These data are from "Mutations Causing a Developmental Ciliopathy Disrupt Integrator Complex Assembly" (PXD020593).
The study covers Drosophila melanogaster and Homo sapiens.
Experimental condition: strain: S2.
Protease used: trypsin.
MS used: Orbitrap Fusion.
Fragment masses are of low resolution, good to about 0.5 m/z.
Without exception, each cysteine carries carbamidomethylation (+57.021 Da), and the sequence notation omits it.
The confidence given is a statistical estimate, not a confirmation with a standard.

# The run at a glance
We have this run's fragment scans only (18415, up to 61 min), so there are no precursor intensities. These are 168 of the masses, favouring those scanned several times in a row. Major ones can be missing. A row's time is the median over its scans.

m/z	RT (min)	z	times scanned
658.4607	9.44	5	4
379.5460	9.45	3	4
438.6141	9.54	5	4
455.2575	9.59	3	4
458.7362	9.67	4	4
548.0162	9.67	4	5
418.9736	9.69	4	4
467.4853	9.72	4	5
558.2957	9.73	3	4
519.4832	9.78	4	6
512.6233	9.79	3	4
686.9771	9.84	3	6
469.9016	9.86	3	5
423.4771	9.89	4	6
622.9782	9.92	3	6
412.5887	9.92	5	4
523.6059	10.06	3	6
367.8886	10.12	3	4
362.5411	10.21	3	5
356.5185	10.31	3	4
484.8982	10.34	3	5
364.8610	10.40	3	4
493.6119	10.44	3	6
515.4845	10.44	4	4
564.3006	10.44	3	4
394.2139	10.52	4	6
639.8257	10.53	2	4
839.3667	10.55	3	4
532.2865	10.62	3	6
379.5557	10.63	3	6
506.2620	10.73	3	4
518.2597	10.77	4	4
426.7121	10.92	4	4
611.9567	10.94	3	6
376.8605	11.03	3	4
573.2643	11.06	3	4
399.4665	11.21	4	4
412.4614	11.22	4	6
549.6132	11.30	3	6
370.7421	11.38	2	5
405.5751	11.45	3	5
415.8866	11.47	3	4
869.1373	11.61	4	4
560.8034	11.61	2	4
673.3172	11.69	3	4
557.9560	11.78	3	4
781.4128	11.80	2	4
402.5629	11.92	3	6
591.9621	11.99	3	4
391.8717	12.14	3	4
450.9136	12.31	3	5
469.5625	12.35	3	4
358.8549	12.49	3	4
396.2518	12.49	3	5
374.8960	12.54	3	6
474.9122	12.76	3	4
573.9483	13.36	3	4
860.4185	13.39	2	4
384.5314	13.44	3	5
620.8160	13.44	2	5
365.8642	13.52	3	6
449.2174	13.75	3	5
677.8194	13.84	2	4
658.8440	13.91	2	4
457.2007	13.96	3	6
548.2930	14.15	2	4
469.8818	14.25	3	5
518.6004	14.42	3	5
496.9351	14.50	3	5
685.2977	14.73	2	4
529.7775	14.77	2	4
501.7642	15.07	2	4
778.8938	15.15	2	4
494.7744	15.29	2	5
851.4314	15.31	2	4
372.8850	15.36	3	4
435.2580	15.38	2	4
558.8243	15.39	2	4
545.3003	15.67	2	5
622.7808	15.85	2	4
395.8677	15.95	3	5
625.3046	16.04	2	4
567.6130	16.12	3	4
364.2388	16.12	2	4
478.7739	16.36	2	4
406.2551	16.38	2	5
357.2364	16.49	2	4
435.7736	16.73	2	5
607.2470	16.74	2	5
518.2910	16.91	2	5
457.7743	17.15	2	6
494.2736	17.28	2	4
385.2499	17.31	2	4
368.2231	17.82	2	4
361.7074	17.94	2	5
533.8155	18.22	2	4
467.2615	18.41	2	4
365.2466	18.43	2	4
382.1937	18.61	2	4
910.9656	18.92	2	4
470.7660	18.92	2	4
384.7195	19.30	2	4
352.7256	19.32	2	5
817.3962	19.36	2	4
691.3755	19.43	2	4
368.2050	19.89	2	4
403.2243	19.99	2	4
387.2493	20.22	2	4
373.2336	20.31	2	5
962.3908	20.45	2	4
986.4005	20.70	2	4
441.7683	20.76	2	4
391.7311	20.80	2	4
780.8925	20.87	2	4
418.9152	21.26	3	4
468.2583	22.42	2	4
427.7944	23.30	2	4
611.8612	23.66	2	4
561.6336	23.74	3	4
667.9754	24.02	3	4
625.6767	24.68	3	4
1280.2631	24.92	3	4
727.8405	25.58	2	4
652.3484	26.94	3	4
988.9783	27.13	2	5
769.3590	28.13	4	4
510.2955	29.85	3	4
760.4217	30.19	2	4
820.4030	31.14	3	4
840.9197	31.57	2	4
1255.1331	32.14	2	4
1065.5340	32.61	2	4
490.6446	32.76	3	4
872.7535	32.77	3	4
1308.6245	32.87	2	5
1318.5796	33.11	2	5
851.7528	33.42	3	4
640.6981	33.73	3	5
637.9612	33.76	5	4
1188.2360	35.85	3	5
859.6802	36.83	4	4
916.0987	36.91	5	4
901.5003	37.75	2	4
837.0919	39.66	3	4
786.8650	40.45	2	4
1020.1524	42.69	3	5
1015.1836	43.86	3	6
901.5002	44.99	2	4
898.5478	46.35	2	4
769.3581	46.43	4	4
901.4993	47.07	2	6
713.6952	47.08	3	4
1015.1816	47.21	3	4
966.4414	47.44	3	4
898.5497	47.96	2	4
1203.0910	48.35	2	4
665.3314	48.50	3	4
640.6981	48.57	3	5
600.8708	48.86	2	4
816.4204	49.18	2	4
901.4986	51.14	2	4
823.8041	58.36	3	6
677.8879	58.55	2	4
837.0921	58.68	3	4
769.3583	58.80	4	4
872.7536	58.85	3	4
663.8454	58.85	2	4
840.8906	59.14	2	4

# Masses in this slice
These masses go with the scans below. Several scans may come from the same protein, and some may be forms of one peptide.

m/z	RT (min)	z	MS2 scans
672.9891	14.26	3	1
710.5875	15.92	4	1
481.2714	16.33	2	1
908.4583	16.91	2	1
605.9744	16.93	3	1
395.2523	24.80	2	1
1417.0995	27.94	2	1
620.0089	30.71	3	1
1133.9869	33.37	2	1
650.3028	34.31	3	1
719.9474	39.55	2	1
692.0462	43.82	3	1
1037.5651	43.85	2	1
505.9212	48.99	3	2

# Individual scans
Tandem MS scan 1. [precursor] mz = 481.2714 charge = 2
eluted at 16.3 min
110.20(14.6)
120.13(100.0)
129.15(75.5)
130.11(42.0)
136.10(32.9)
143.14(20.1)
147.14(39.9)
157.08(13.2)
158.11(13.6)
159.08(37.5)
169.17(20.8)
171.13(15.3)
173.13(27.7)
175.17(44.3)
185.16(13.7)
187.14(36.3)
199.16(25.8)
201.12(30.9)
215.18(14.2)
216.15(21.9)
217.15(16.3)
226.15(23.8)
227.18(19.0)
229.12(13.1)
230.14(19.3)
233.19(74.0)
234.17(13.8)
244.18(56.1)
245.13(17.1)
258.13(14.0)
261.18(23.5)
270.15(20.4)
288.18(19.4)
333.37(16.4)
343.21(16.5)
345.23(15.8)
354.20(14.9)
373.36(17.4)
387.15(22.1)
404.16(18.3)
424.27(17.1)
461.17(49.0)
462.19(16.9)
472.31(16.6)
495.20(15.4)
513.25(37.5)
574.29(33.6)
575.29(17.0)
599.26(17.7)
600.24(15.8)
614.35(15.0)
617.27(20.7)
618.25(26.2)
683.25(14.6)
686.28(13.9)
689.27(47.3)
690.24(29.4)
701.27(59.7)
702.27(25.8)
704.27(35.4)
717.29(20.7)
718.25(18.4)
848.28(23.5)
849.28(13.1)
Annotated peaks: y1 +K = 147.14 | y2 +P = 244.18 | y3 +T = 345.23 | y5 +PA = 513.25 | y6 +T = 614.35 | y7 +S = 701.27 | b2 +LF = 261.18 | b6 = 617.27 | y1-H2O = 129.15 | y2-H2O = 226.15 | b6-H2O = 599.26 | a2 = 233.19 | parent-H2O++ = 472.31 | F immonium = 120.13 | y7 isotope = 702.27
Match: LFSTPATPK - very strong
Source protein: Wee1-like protein kinase (Wee1, P54350)

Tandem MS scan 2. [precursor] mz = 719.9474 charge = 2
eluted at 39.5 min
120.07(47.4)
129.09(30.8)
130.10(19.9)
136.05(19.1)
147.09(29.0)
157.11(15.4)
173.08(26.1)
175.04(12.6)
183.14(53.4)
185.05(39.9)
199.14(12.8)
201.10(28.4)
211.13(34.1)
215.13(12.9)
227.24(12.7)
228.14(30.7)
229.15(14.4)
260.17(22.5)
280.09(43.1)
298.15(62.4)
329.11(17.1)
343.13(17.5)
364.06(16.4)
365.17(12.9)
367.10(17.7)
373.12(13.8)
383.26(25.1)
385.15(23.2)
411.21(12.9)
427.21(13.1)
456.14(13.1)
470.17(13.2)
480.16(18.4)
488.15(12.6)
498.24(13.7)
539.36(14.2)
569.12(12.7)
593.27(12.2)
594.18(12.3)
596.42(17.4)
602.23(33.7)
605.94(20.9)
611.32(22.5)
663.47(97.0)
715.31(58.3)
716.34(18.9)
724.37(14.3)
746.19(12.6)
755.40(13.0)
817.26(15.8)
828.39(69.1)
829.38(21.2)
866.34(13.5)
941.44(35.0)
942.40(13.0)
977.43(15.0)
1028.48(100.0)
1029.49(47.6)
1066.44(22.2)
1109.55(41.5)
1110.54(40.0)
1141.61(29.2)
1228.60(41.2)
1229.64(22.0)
Annotated peaks: y1 +K = 147.09 | y2 +L = 260.17 | y3 +I = 373.12 | y4 +D = 488.15 | y5 +N = 602.23 | y6 +L = 715.31 | y7 +L = 828.39 | y8 +L = 941.44 | y9 +S = 1028.48 | y10 +I = 1141.61 | y11 +S = 1228.60 | y12++ +P = 663.47 | b2 +LP = 211.13 | b3 +S = 298.15 | b4 +I = 411.21 | b5 +S = 498.24 | b6 +L = 611.32 | b7 +L = 724.37 | b10 +LND = 1066.44 | y1-H2O = 129.09 | b3-H2O = 280.09 | b5-H2O = 480.16 | b6-H2O = 593.27 | a2 = 183.14 | a5 or y4-H2O = 470.17 | y6 isotope = 716.34 | y7 isotope = 829.38 | y8 isotope = 942.40 | y9 isotope = 1029.49 | y11 isotope = 1229.64
Match: LPSISLLLNDILK - very strong
Source protein: Pebble, isoform B (pbl, Q8IQ97)

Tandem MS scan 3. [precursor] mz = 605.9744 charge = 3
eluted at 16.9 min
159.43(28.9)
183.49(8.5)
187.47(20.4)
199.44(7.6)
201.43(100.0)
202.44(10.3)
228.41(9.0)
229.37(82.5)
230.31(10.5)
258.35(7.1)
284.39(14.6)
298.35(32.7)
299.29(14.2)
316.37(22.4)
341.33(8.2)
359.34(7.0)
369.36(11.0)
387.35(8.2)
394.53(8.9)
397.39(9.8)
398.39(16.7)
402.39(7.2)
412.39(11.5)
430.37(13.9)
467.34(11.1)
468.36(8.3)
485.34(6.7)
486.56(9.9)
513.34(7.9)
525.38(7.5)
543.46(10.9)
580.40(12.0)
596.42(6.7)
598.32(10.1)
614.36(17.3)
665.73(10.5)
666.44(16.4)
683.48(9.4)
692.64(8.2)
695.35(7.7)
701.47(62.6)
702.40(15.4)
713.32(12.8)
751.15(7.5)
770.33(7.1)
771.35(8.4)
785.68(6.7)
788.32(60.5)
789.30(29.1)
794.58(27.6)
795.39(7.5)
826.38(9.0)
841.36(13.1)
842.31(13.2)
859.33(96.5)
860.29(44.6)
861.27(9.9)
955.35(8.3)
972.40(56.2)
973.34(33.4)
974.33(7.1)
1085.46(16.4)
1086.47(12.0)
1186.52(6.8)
Annotated peaks: y2 +HK = 284.39 | y3 +N = 398.39 | y4 +D = 513.34 | y5 +T = 614.36 | y6 +S = 701.47 | y7 +S = 788.32 | y8++ +A = 430.37 | y9 +L = 972.40 | y11 +TL = 1186.52 | y15++ = 751.15 | y16++ +S = 794.58 | b2 +VE = 229.37 | b3 +S = 316.37 | y5-H2O = 596.42 | y6-H2O = 683.48 | y7-H2O = 770.33 | y7-NH3 = 771.35 | y14-H2O++ = 692.64 | y16-H2O++ = 785.68 | b3-H2O = 298.35 | b4-H2O = 397.39 | b6-H2O = 525.38 | a2 = 201.43 | a4 = 387.35 | b5 or y9++ = 486.56 | b6 or y10++ = 543.46 | y8 or y17++ = 859.33 | y6 isotope = 702.40 | y7 isotope = 789.30 | y9 isotope = 973.34
Match: VESVAGSTLLASSTDNHK - very strong
Source protein: GEO08380p1 (RPA3, Q9VYW3)

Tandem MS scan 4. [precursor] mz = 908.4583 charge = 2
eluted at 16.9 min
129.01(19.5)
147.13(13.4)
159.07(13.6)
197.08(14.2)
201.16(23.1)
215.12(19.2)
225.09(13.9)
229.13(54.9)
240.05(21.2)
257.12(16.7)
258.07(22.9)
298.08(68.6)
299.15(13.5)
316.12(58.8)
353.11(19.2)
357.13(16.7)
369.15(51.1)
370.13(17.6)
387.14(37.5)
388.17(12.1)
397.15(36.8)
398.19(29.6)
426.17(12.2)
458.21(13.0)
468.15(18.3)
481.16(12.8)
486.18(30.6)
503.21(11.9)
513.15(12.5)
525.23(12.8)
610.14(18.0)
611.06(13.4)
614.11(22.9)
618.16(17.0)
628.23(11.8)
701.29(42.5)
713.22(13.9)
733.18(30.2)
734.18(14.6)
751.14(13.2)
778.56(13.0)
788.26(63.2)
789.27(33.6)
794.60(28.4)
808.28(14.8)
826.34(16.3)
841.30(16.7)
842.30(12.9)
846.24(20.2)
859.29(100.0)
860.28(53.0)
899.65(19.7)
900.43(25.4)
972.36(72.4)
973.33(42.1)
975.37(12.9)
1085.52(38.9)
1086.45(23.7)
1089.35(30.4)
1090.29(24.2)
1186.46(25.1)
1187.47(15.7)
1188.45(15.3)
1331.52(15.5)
Same neutral mass as scan 3, in a different charge state and at about the same time. Recurring here: scan 3's y3, y4, y5, y6, y7, y9, y11 and y16++.
Annotated peaks: y1 +K = 147.13 | y3 +NH = 398.19 | y4 +D = 513.15 | y5 +T = 614.11 | y6 +S = 701.29 | y7 +S = 788.26 | y8 +A = 859.29 | y9 +L = 972.36 | y10 +L = 1085.52 | y11 +T = 1186.46 | y16++ = 794.60 | b2 +VE = 229.13 | b3 +S = 316.12 | b5 +VA = 486.18 | y1-H2O = 129.01 | y8-H2O = 841.30 | b3-H2O = 298.08 | b4-H2O = 397.15 | b5-H2O = 468.15 | b6-H2O = 525.23 | b8-H2O = 713.22 | b9-H2O = 826.34 | a2 = 201.16 | a4 = 387.14 | a5 = 458.21 | parent-H2O++ = 899.65 | y7 isotope = 789.27 | y8 isotope = 860.28 | y9 isotope = 973.33 | y10 isotope = 1086.45 | y11 isotope = 1187.47
Match: VESVAGSTLLASSTDNHK - very strong
Source protein: GEO08380p1 (RPA3, Q9VYW3)

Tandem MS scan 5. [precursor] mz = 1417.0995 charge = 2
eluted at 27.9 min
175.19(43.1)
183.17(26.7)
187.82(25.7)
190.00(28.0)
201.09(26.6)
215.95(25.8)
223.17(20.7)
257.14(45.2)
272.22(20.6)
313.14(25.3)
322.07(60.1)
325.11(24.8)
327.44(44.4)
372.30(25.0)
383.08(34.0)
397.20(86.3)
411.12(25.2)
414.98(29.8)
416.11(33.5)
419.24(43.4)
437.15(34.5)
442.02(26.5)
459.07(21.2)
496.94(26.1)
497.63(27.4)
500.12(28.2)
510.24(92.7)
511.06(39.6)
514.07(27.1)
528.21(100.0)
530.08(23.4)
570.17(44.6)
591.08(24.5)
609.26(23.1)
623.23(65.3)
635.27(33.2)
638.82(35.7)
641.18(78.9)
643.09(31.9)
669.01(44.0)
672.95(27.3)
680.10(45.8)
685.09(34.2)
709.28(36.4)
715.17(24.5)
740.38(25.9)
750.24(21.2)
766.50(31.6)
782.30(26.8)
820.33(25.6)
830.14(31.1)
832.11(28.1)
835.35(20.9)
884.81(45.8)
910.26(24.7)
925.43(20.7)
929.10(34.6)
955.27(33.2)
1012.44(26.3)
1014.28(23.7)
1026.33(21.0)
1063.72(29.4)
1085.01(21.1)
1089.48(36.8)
Annotated peaks: y1 +R = 175.19 | y2 +F = 322.07 | y3 +D = 437.15 | y5 +GE = 623.23 | y6 +G = 680.10 | y8 +CD = 955.27 | y14++ = 766.50 | b2 +LS = 201.09 | b5 +QQA = 528.21 | b6 +L = 641.18 | b5-H2O = 510.24 | b9-NH3 = 1012.44 | a5 = 500.12 | b5-H2O isotope = 511.06
Match: LSQQALIDCSWAYGNNGCDGGEDFR - strong
Source protein: 26-29kD-proteinase (CtsK1, Q9V3U6)

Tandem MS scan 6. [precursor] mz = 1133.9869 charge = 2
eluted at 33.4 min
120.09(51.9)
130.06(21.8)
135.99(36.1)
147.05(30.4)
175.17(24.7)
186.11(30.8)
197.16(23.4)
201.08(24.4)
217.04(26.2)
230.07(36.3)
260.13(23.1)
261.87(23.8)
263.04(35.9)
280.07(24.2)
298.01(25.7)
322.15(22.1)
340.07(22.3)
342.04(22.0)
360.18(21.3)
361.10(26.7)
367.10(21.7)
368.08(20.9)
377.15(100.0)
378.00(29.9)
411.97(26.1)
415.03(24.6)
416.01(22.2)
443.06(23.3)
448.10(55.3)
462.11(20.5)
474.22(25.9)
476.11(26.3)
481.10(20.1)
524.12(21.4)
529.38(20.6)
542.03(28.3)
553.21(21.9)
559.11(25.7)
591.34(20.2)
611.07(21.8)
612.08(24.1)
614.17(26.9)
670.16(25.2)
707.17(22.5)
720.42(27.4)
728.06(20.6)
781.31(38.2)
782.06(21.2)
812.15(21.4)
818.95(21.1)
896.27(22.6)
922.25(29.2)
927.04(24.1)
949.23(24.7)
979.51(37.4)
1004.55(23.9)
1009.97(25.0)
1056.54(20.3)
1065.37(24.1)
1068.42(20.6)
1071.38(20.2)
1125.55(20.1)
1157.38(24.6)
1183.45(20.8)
Annotated peaks: y1 +K = 147.05 | y2 +L = 260.13 | y4 +DV = 474.22 | y6 +CF = 781.31 | y7 +D = 896.27 | y9 +AT = 1068.42 | y10 +D = 1183.45 | b2 +FD = 263.04 | b3 +N = 377.15 | b4 +V = 476.11 | y1-NH3 = 130.06 | b5-H2O = 559.11 | b6-NH3 = 707.17 | a4 = 448.10 | b3 isotope = 378.00
Match: FDNVTFNMDDATDCFDVLK - very strong
Source protein: Protein diaphanous (dia, P48608)

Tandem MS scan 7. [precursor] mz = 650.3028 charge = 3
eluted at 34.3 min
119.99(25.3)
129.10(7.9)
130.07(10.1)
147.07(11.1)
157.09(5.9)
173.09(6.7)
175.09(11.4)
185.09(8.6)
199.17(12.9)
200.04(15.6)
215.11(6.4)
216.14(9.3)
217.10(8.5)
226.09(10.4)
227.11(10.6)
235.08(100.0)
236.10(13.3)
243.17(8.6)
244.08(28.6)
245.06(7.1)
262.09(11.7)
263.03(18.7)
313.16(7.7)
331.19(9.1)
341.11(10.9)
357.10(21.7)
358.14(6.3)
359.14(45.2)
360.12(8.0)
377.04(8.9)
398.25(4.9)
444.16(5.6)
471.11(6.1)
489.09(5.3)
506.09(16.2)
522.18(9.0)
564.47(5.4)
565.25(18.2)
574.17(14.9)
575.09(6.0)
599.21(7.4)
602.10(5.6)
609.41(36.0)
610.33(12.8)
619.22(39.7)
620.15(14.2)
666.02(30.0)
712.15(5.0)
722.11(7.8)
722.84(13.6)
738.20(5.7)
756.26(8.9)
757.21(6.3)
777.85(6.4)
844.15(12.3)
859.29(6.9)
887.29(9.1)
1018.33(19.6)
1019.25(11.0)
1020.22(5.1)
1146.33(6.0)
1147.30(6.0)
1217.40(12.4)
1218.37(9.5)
Annotated peaks: y1 +K = 147.07 | y2 +D = 262.09 | y3 +P = 359.14 | y4 +Y = 522.18 | y6 +HP = 756.26 | y7 +M = 887.29 | y8 +M = 1018.33 | y9 +Q = 1146.33 | y9++ = 574.17 | y10 +A = 1217.40 | y10++ = 609.41 | y12++ +LI = 722.84 | b2 +DF = 263.03 | b3 +N = 377.04 | b4 +E = 506.09 | y1-H2O = 129.10 | y1-NH3 = 130.07 | y2-H2O = 244.08 | y3-H2O = 341.11 | y6-H2O = 738.20 | y13-H2O++ = 777.85 | b4-NH3 = 489.09 | a2 = 235.08 | y5 or b5 = 619.22 | y11++ or b11++ = 666.02 | y14++ or b14++ = 844.15 | F immonium = 119.99 | y3 isotope = 360.12 | y8 isotope = 1019.25 | y10 isotope = 1218.37
Match: DFNELIAQMMHPYPDK - very strong
Source protein: Wee1-like protein kinase (Wee1, P54350)

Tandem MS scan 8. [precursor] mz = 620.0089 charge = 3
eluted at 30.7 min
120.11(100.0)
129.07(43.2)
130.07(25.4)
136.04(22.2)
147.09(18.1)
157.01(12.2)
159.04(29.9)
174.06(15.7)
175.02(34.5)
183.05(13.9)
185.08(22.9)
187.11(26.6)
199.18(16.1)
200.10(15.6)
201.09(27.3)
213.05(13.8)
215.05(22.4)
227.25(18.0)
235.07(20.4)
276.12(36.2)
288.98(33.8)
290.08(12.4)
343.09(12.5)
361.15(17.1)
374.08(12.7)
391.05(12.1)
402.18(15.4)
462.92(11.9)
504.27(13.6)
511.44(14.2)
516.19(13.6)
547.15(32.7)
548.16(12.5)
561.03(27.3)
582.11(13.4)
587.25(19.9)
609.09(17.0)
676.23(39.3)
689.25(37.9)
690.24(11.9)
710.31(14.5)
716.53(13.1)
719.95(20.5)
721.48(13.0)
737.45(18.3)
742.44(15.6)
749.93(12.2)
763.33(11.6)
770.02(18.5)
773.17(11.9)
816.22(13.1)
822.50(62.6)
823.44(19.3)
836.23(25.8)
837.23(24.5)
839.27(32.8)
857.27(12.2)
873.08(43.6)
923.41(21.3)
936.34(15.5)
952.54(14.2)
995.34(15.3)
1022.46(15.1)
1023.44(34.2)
Annotated peaks: y1 +R = 175.02 | y2 +D = 290.08 | y3 +A = 361.15 | y4 +W = 547.15 | y6 +AA = 689.25 | y7 +F = 836.23 | y13++ = 773.17 | y14++ +V = 822.50 | y15++ +T = 873.08 | b2 +LT = 215.05 | b7 = 737.45 | b8 +W = 923.41 | b9 +V = 1022.46 | y1-H2O = 157.01 | y3-H2O = 343.09 | a2 = 187.11 | F immonium = 120.11 | W immonium = 159.04 | y4 isotope = 548.16 | y6 isotope = 690.24
Match: LTVVRPAWVFAAWADR - very strong
Source protein: Pebble, isoform B (pbl, Q8IQ97)

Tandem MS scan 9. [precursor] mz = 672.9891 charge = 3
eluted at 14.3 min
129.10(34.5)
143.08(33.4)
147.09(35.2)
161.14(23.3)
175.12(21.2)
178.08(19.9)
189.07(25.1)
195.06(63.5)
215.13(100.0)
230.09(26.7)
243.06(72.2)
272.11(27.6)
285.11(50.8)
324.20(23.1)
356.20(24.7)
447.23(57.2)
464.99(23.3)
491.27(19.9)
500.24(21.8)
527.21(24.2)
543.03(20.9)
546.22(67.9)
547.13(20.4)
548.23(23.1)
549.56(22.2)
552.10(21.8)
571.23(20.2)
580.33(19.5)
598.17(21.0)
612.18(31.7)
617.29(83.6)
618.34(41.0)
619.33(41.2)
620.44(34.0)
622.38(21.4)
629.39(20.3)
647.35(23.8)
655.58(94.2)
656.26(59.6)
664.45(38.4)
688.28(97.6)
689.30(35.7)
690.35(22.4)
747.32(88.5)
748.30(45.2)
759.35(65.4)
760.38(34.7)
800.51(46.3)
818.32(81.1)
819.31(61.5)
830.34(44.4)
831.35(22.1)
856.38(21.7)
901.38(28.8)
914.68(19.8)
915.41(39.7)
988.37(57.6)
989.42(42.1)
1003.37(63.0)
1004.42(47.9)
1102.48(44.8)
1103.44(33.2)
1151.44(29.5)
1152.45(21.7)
Annotated peaks: y1 +R = 175.12 | y4 +NAS = 447.23 | y5 +V = 546.22 | y6 +A = 617.29 | y7 +A = 688.28 | y8 +A = 759.35 | y9 +A = 830.34 | y10 +A = 901.38 | y11 +S = 988.37 | y16++ = 800.51 | y18++ +TQ = 915.41 | b2 +ST = 189.07 | b3-H2O = 272.11 | y5 isotope = 547.13 | y6 isotope = 618.34 | y7 isotope = 689.30 | y8 isotope = 760.38 | y9 isotope = 831.35 | y11 isotope = 989.42
Match: STTQCSNHLSAAAAAVNASR - very strong
Source protein: Wee1-like protein kinase (Wee1, P54350)

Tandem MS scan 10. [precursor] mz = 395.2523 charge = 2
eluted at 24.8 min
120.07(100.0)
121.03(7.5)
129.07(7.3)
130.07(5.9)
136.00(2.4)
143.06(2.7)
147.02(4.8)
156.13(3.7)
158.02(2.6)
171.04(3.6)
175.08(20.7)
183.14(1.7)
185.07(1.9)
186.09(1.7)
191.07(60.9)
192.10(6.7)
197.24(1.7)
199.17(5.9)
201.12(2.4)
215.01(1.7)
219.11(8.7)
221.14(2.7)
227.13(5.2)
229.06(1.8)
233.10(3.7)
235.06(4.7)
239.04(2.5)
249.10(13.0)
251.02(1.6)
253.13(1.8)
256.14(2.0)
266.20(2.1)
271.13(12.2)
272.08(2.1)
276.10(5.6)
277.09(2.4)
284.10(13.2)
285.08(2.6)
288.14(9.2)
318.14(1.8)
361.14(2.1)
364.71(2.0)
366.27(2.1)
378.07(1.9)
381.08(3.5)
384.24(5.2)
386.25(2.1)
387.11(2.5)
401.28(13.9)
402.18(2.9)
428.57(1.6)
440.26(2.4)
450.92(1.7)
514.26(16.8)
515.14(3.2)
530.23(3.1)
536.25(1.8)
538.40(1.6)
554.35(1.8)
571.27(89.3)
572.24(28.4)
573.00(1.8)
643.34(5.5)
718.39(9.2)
Annotated peaks: y1 +R = 175.08 | y2 +L = 288.14 | y3 +L = 401.28 | y4 +L = 514.26 | y5 +G = 571.27 | y6 +F = 718.39 | b2 +AF = 219.11 | b3 +G = 276.10 | y1-NH3 = 158.02 | y2-NH3 = 271.13 | y3-NH3 = 384.24 | b2-H2O = 201.12 | a2 = 191.07 | a4 = 361.14 | F immonium = 120.07 | y3 isotope = 402.18 | y4 isotope = 515.14 | y5 isotope = 572.24
Match: AFGLLLR - very strong
Source protein: Pebble, isoform B (pbl, Q8IQ97)

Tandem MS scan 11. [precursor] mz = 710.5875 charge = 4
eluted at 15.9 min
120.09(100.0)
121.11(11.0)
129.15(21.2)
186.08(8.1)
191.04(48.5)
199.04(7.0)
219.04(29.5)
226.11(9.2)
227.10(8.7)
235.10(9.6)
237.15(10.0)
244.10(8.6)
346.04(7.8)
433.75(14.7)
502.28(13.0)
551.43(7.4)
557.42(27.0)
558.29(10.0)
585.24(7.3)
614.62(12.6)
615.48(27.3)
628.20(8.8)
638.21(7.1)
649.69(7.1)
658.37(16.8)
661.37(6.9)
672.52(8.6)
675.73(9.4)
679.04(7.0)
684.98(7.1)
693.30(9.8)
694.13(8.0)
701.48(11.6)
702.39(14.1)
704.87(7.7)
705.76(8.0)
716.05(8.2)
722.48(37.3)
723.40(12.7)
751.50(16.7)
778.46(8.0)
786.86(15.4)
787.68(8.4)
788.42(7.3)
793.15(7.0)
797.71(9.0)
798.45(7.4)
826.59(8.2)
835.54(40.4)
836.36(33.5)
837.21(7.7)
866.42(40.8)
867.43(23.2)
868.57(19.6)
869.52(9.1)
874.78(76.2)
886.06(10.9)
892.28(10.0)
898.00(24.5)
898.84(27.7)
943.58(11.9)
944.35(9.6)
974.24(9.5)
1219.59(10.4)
Annotated peaks: y2 +PK = 244.10 | y7 = 866.42 | y7++ = 433.75 | y8++ +H = 502.28 | y11++ +SPQ = 658.37 | y13++ +GA = 722.48 | y14++ +E = 786.86 | y15++ +P = 835.54 | y16++ +T = 886.06 | y17++ +D = 943.58 | y23+++ = 874.78 | b2 +FA = 219.04 | y1-H2O = 129.15 | y2-H2O = 226.11 | y6-H2O = 751.50 | b6-H2O = 693.30 | a2 = 191.04 | F immonium = 120.09 | y7 isotope = 867.43
Match: FADDDFDKDTPEGASPQHPLQQRPK - very strong
Source protein: Wee1-like protein kinase (Wee1, P54350)

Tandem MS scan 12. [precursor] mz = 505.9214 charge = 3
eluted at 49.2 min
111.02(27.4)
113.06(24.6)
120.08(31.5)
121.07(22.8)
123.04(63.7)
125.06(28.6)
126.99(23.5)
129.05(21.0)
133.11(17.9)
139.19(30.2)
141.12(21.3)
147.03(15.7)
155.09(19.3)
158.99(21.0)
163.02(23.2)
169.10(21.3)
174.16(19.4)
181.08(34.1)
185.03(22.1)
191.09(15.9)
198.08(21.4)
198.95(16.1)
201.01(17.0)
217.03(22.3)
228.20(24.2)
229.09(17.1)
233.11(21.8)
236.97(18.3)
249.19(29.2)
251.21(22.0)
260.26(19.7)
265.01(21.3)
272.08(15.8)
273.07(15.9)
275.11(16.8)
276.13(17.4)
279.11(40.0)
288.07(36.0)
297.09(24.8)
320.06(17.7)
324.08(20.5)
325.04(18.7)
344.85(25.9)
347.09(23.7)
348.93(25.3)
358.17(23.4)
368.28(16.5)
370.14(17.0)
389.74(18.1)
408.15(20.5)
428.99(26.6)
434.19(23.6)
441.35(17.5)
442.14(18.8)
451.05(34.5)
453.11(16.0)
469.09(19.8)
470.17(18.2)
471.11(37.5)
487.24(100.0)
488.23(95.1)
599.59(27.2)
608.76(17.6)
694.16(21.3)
Annotated peaks: no assignments
Match: not identified

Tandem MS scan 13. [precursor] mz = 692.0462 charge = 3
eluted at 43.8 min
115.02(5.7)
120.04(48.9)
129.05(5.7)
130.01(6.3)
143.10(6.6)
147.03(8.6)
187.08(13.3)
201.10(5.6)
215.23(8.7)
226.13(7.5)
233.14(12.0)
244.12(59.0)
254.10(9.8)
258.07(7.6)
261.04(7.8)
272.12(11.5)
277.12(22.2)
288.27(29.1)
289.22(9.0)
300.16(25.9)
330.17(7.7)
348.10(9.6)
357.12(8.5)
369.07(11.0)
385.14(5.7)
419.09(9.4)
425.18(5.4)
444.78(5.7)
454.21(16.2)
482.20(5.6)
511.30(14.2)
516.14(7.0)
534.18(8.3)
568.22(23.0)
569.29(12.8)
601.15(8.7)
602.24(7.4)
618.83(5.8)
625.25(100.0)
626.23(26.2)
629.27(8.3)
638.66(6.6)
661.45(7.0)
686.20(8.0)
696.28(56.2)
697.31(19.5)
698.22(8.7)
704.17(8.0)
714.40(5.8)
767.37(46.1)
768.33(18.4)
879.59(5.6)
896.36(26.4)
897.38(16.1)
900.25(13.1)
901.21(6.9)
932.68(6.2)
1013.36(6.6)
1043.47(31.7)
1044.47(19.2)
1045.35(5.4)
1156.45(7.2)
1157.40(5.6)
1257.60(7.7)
Annotated peaks: y1 +K = 147.03 | y2 +P = 244.12 | y3 +L = 357.12 | y4 +P = 454.21 | y5 +G = 511.30 | y6 +G = 568.22 | y7 +G = 625.25 | y8 +A = 696.28 | y9 +A = 767.37 | y10 +E = 896.36 | y11 +F = 1043.47 | y12 +L = 1156.45 | y13 +T = 1257.60 | y15++ +GI = 714.40 | b2 +AD = 187.08 | b3 +I = 300.16 | b5 +FS = 534.18 | b7 +LG = 704.17 | y1-H2O = 129.05 | y1-NH3 = 130.01 | y2-H2O = 226.13 | a3 = 272.12 | y13++ or b6-H2O = 629.27 | F immonium = 120.04 | y7 isotope = 626.23 | y8 isotope = 697.31 | y9 isotope = 768.33 | y10 isotope = 897.38 | y11 isotope = 1044.47 | y12 isotope = 1157.40
Match: ADIFSLGITLFEAAGGGPLPK - very strong
Source protein: Wee1-like protein kinase (Wee1, P54350)

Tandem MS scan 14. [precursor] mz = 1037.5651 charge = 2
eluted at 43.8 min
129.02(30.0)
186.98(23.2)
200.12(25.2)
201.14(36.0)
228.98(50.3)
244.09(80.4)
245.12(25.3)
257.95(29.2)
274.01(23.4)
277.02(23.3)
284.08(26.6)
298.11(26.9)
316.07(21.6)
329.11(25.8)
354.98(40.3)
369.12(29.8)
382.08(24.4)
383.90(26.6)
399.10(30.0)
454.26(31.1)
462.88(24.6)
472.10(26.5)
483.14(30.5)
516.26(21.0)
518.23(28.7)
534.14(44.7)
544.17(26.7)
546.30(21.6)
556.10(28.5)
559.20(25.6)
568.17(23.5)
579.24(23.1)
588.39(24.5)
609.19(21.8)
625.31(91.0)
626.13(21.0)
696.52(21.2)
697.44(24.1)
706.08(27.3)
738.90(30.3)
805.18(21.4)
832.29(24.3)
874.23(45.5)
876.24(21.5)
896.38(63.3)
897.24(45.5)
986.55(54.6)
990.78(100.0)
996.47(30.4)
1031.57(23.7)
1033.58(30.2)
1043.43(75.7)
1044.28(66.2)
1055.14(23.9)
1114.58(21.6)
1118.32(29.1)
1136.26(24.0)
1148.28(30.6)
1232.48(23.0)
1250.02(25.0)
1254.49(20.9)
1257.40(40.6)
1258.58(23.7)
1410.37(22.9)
The same neutral mass as scan 13, at another charge and at about the same time. The peaks in common include scan 13's b5, y2, y4, y6, y7, y10, y11 and y13.
Annotated peaks: y2 +PK = 244.09 | y4 +PL = 454.26 | y6 +GG = 568.17 | y7 +G = 625.31 | y10 +EAA = 896.38 | y11 +F = 1043.43 | y12++ +L = 579.24 | y13 +T = 1257.40 | b2 +AD = 186.98 | b5 +IFS = 534.14 | b10 = 1031.57 | y1-H2O = 129.02 | y7 isotope = 626.13 | y10 isotope = 897.24 | y13 isotope = 1258.58
Match: ADIFSLGITLFEAAGGGPLPK - very strong
Source protein: Wee1-like protein kinase (Wee1, P54350)

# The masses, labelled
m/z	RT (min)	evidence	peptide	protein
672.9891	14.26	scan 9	STTQCSNHLSAAAAAVNASR	Wee1
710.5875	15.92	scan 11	FADDDFDKDTPEGASPQHPLQQRPK	Wee1
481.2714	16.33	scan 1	LFSTPATPK	Wee1
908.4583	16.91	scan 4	VESVAGSTLLASSTDNHK	RPA3
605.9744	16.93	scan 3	VESVAGSTLLASSTDNHK	RPA3
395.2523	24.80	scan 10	AFGLLLR	pbl
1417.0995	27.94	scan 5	LSQQALIDCSWAYGNNGCDGGEDFR	CtsK1
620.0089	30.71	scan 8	LTVVRPAWVFAAWADR	pbl
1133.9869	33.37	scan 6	FDNVTFNMDDATDCFDVLK	dia
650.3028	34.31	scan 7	DFNELIAQMMHPYPDK	Wee1
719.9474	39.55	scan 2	LPSISLLLNDILK	pbl
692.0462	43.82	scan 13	ADIFSLGITLFEAAGGGPLPK	Wee1
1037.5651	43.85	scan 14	ADIFSLGITLFEAAGGGPLPK	Wee1
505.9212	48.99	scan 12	no label	-

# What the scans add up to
- Scans 1, 7, 9, 11, 13 and 14: 5 peptides of Wee1-like protein kinase (Wee1, P54350). These scans cover residues 38-62, 98-106, 112-131, 447-467 and 489-504 of its 609 residues.
- Scans 2, 8 and 10: 3 peptides of Pebble, isoform B (pbl, Q8IQ97). These scans cover residues 173-188, 992-1004 and 1138-1144 of its 1311 residues.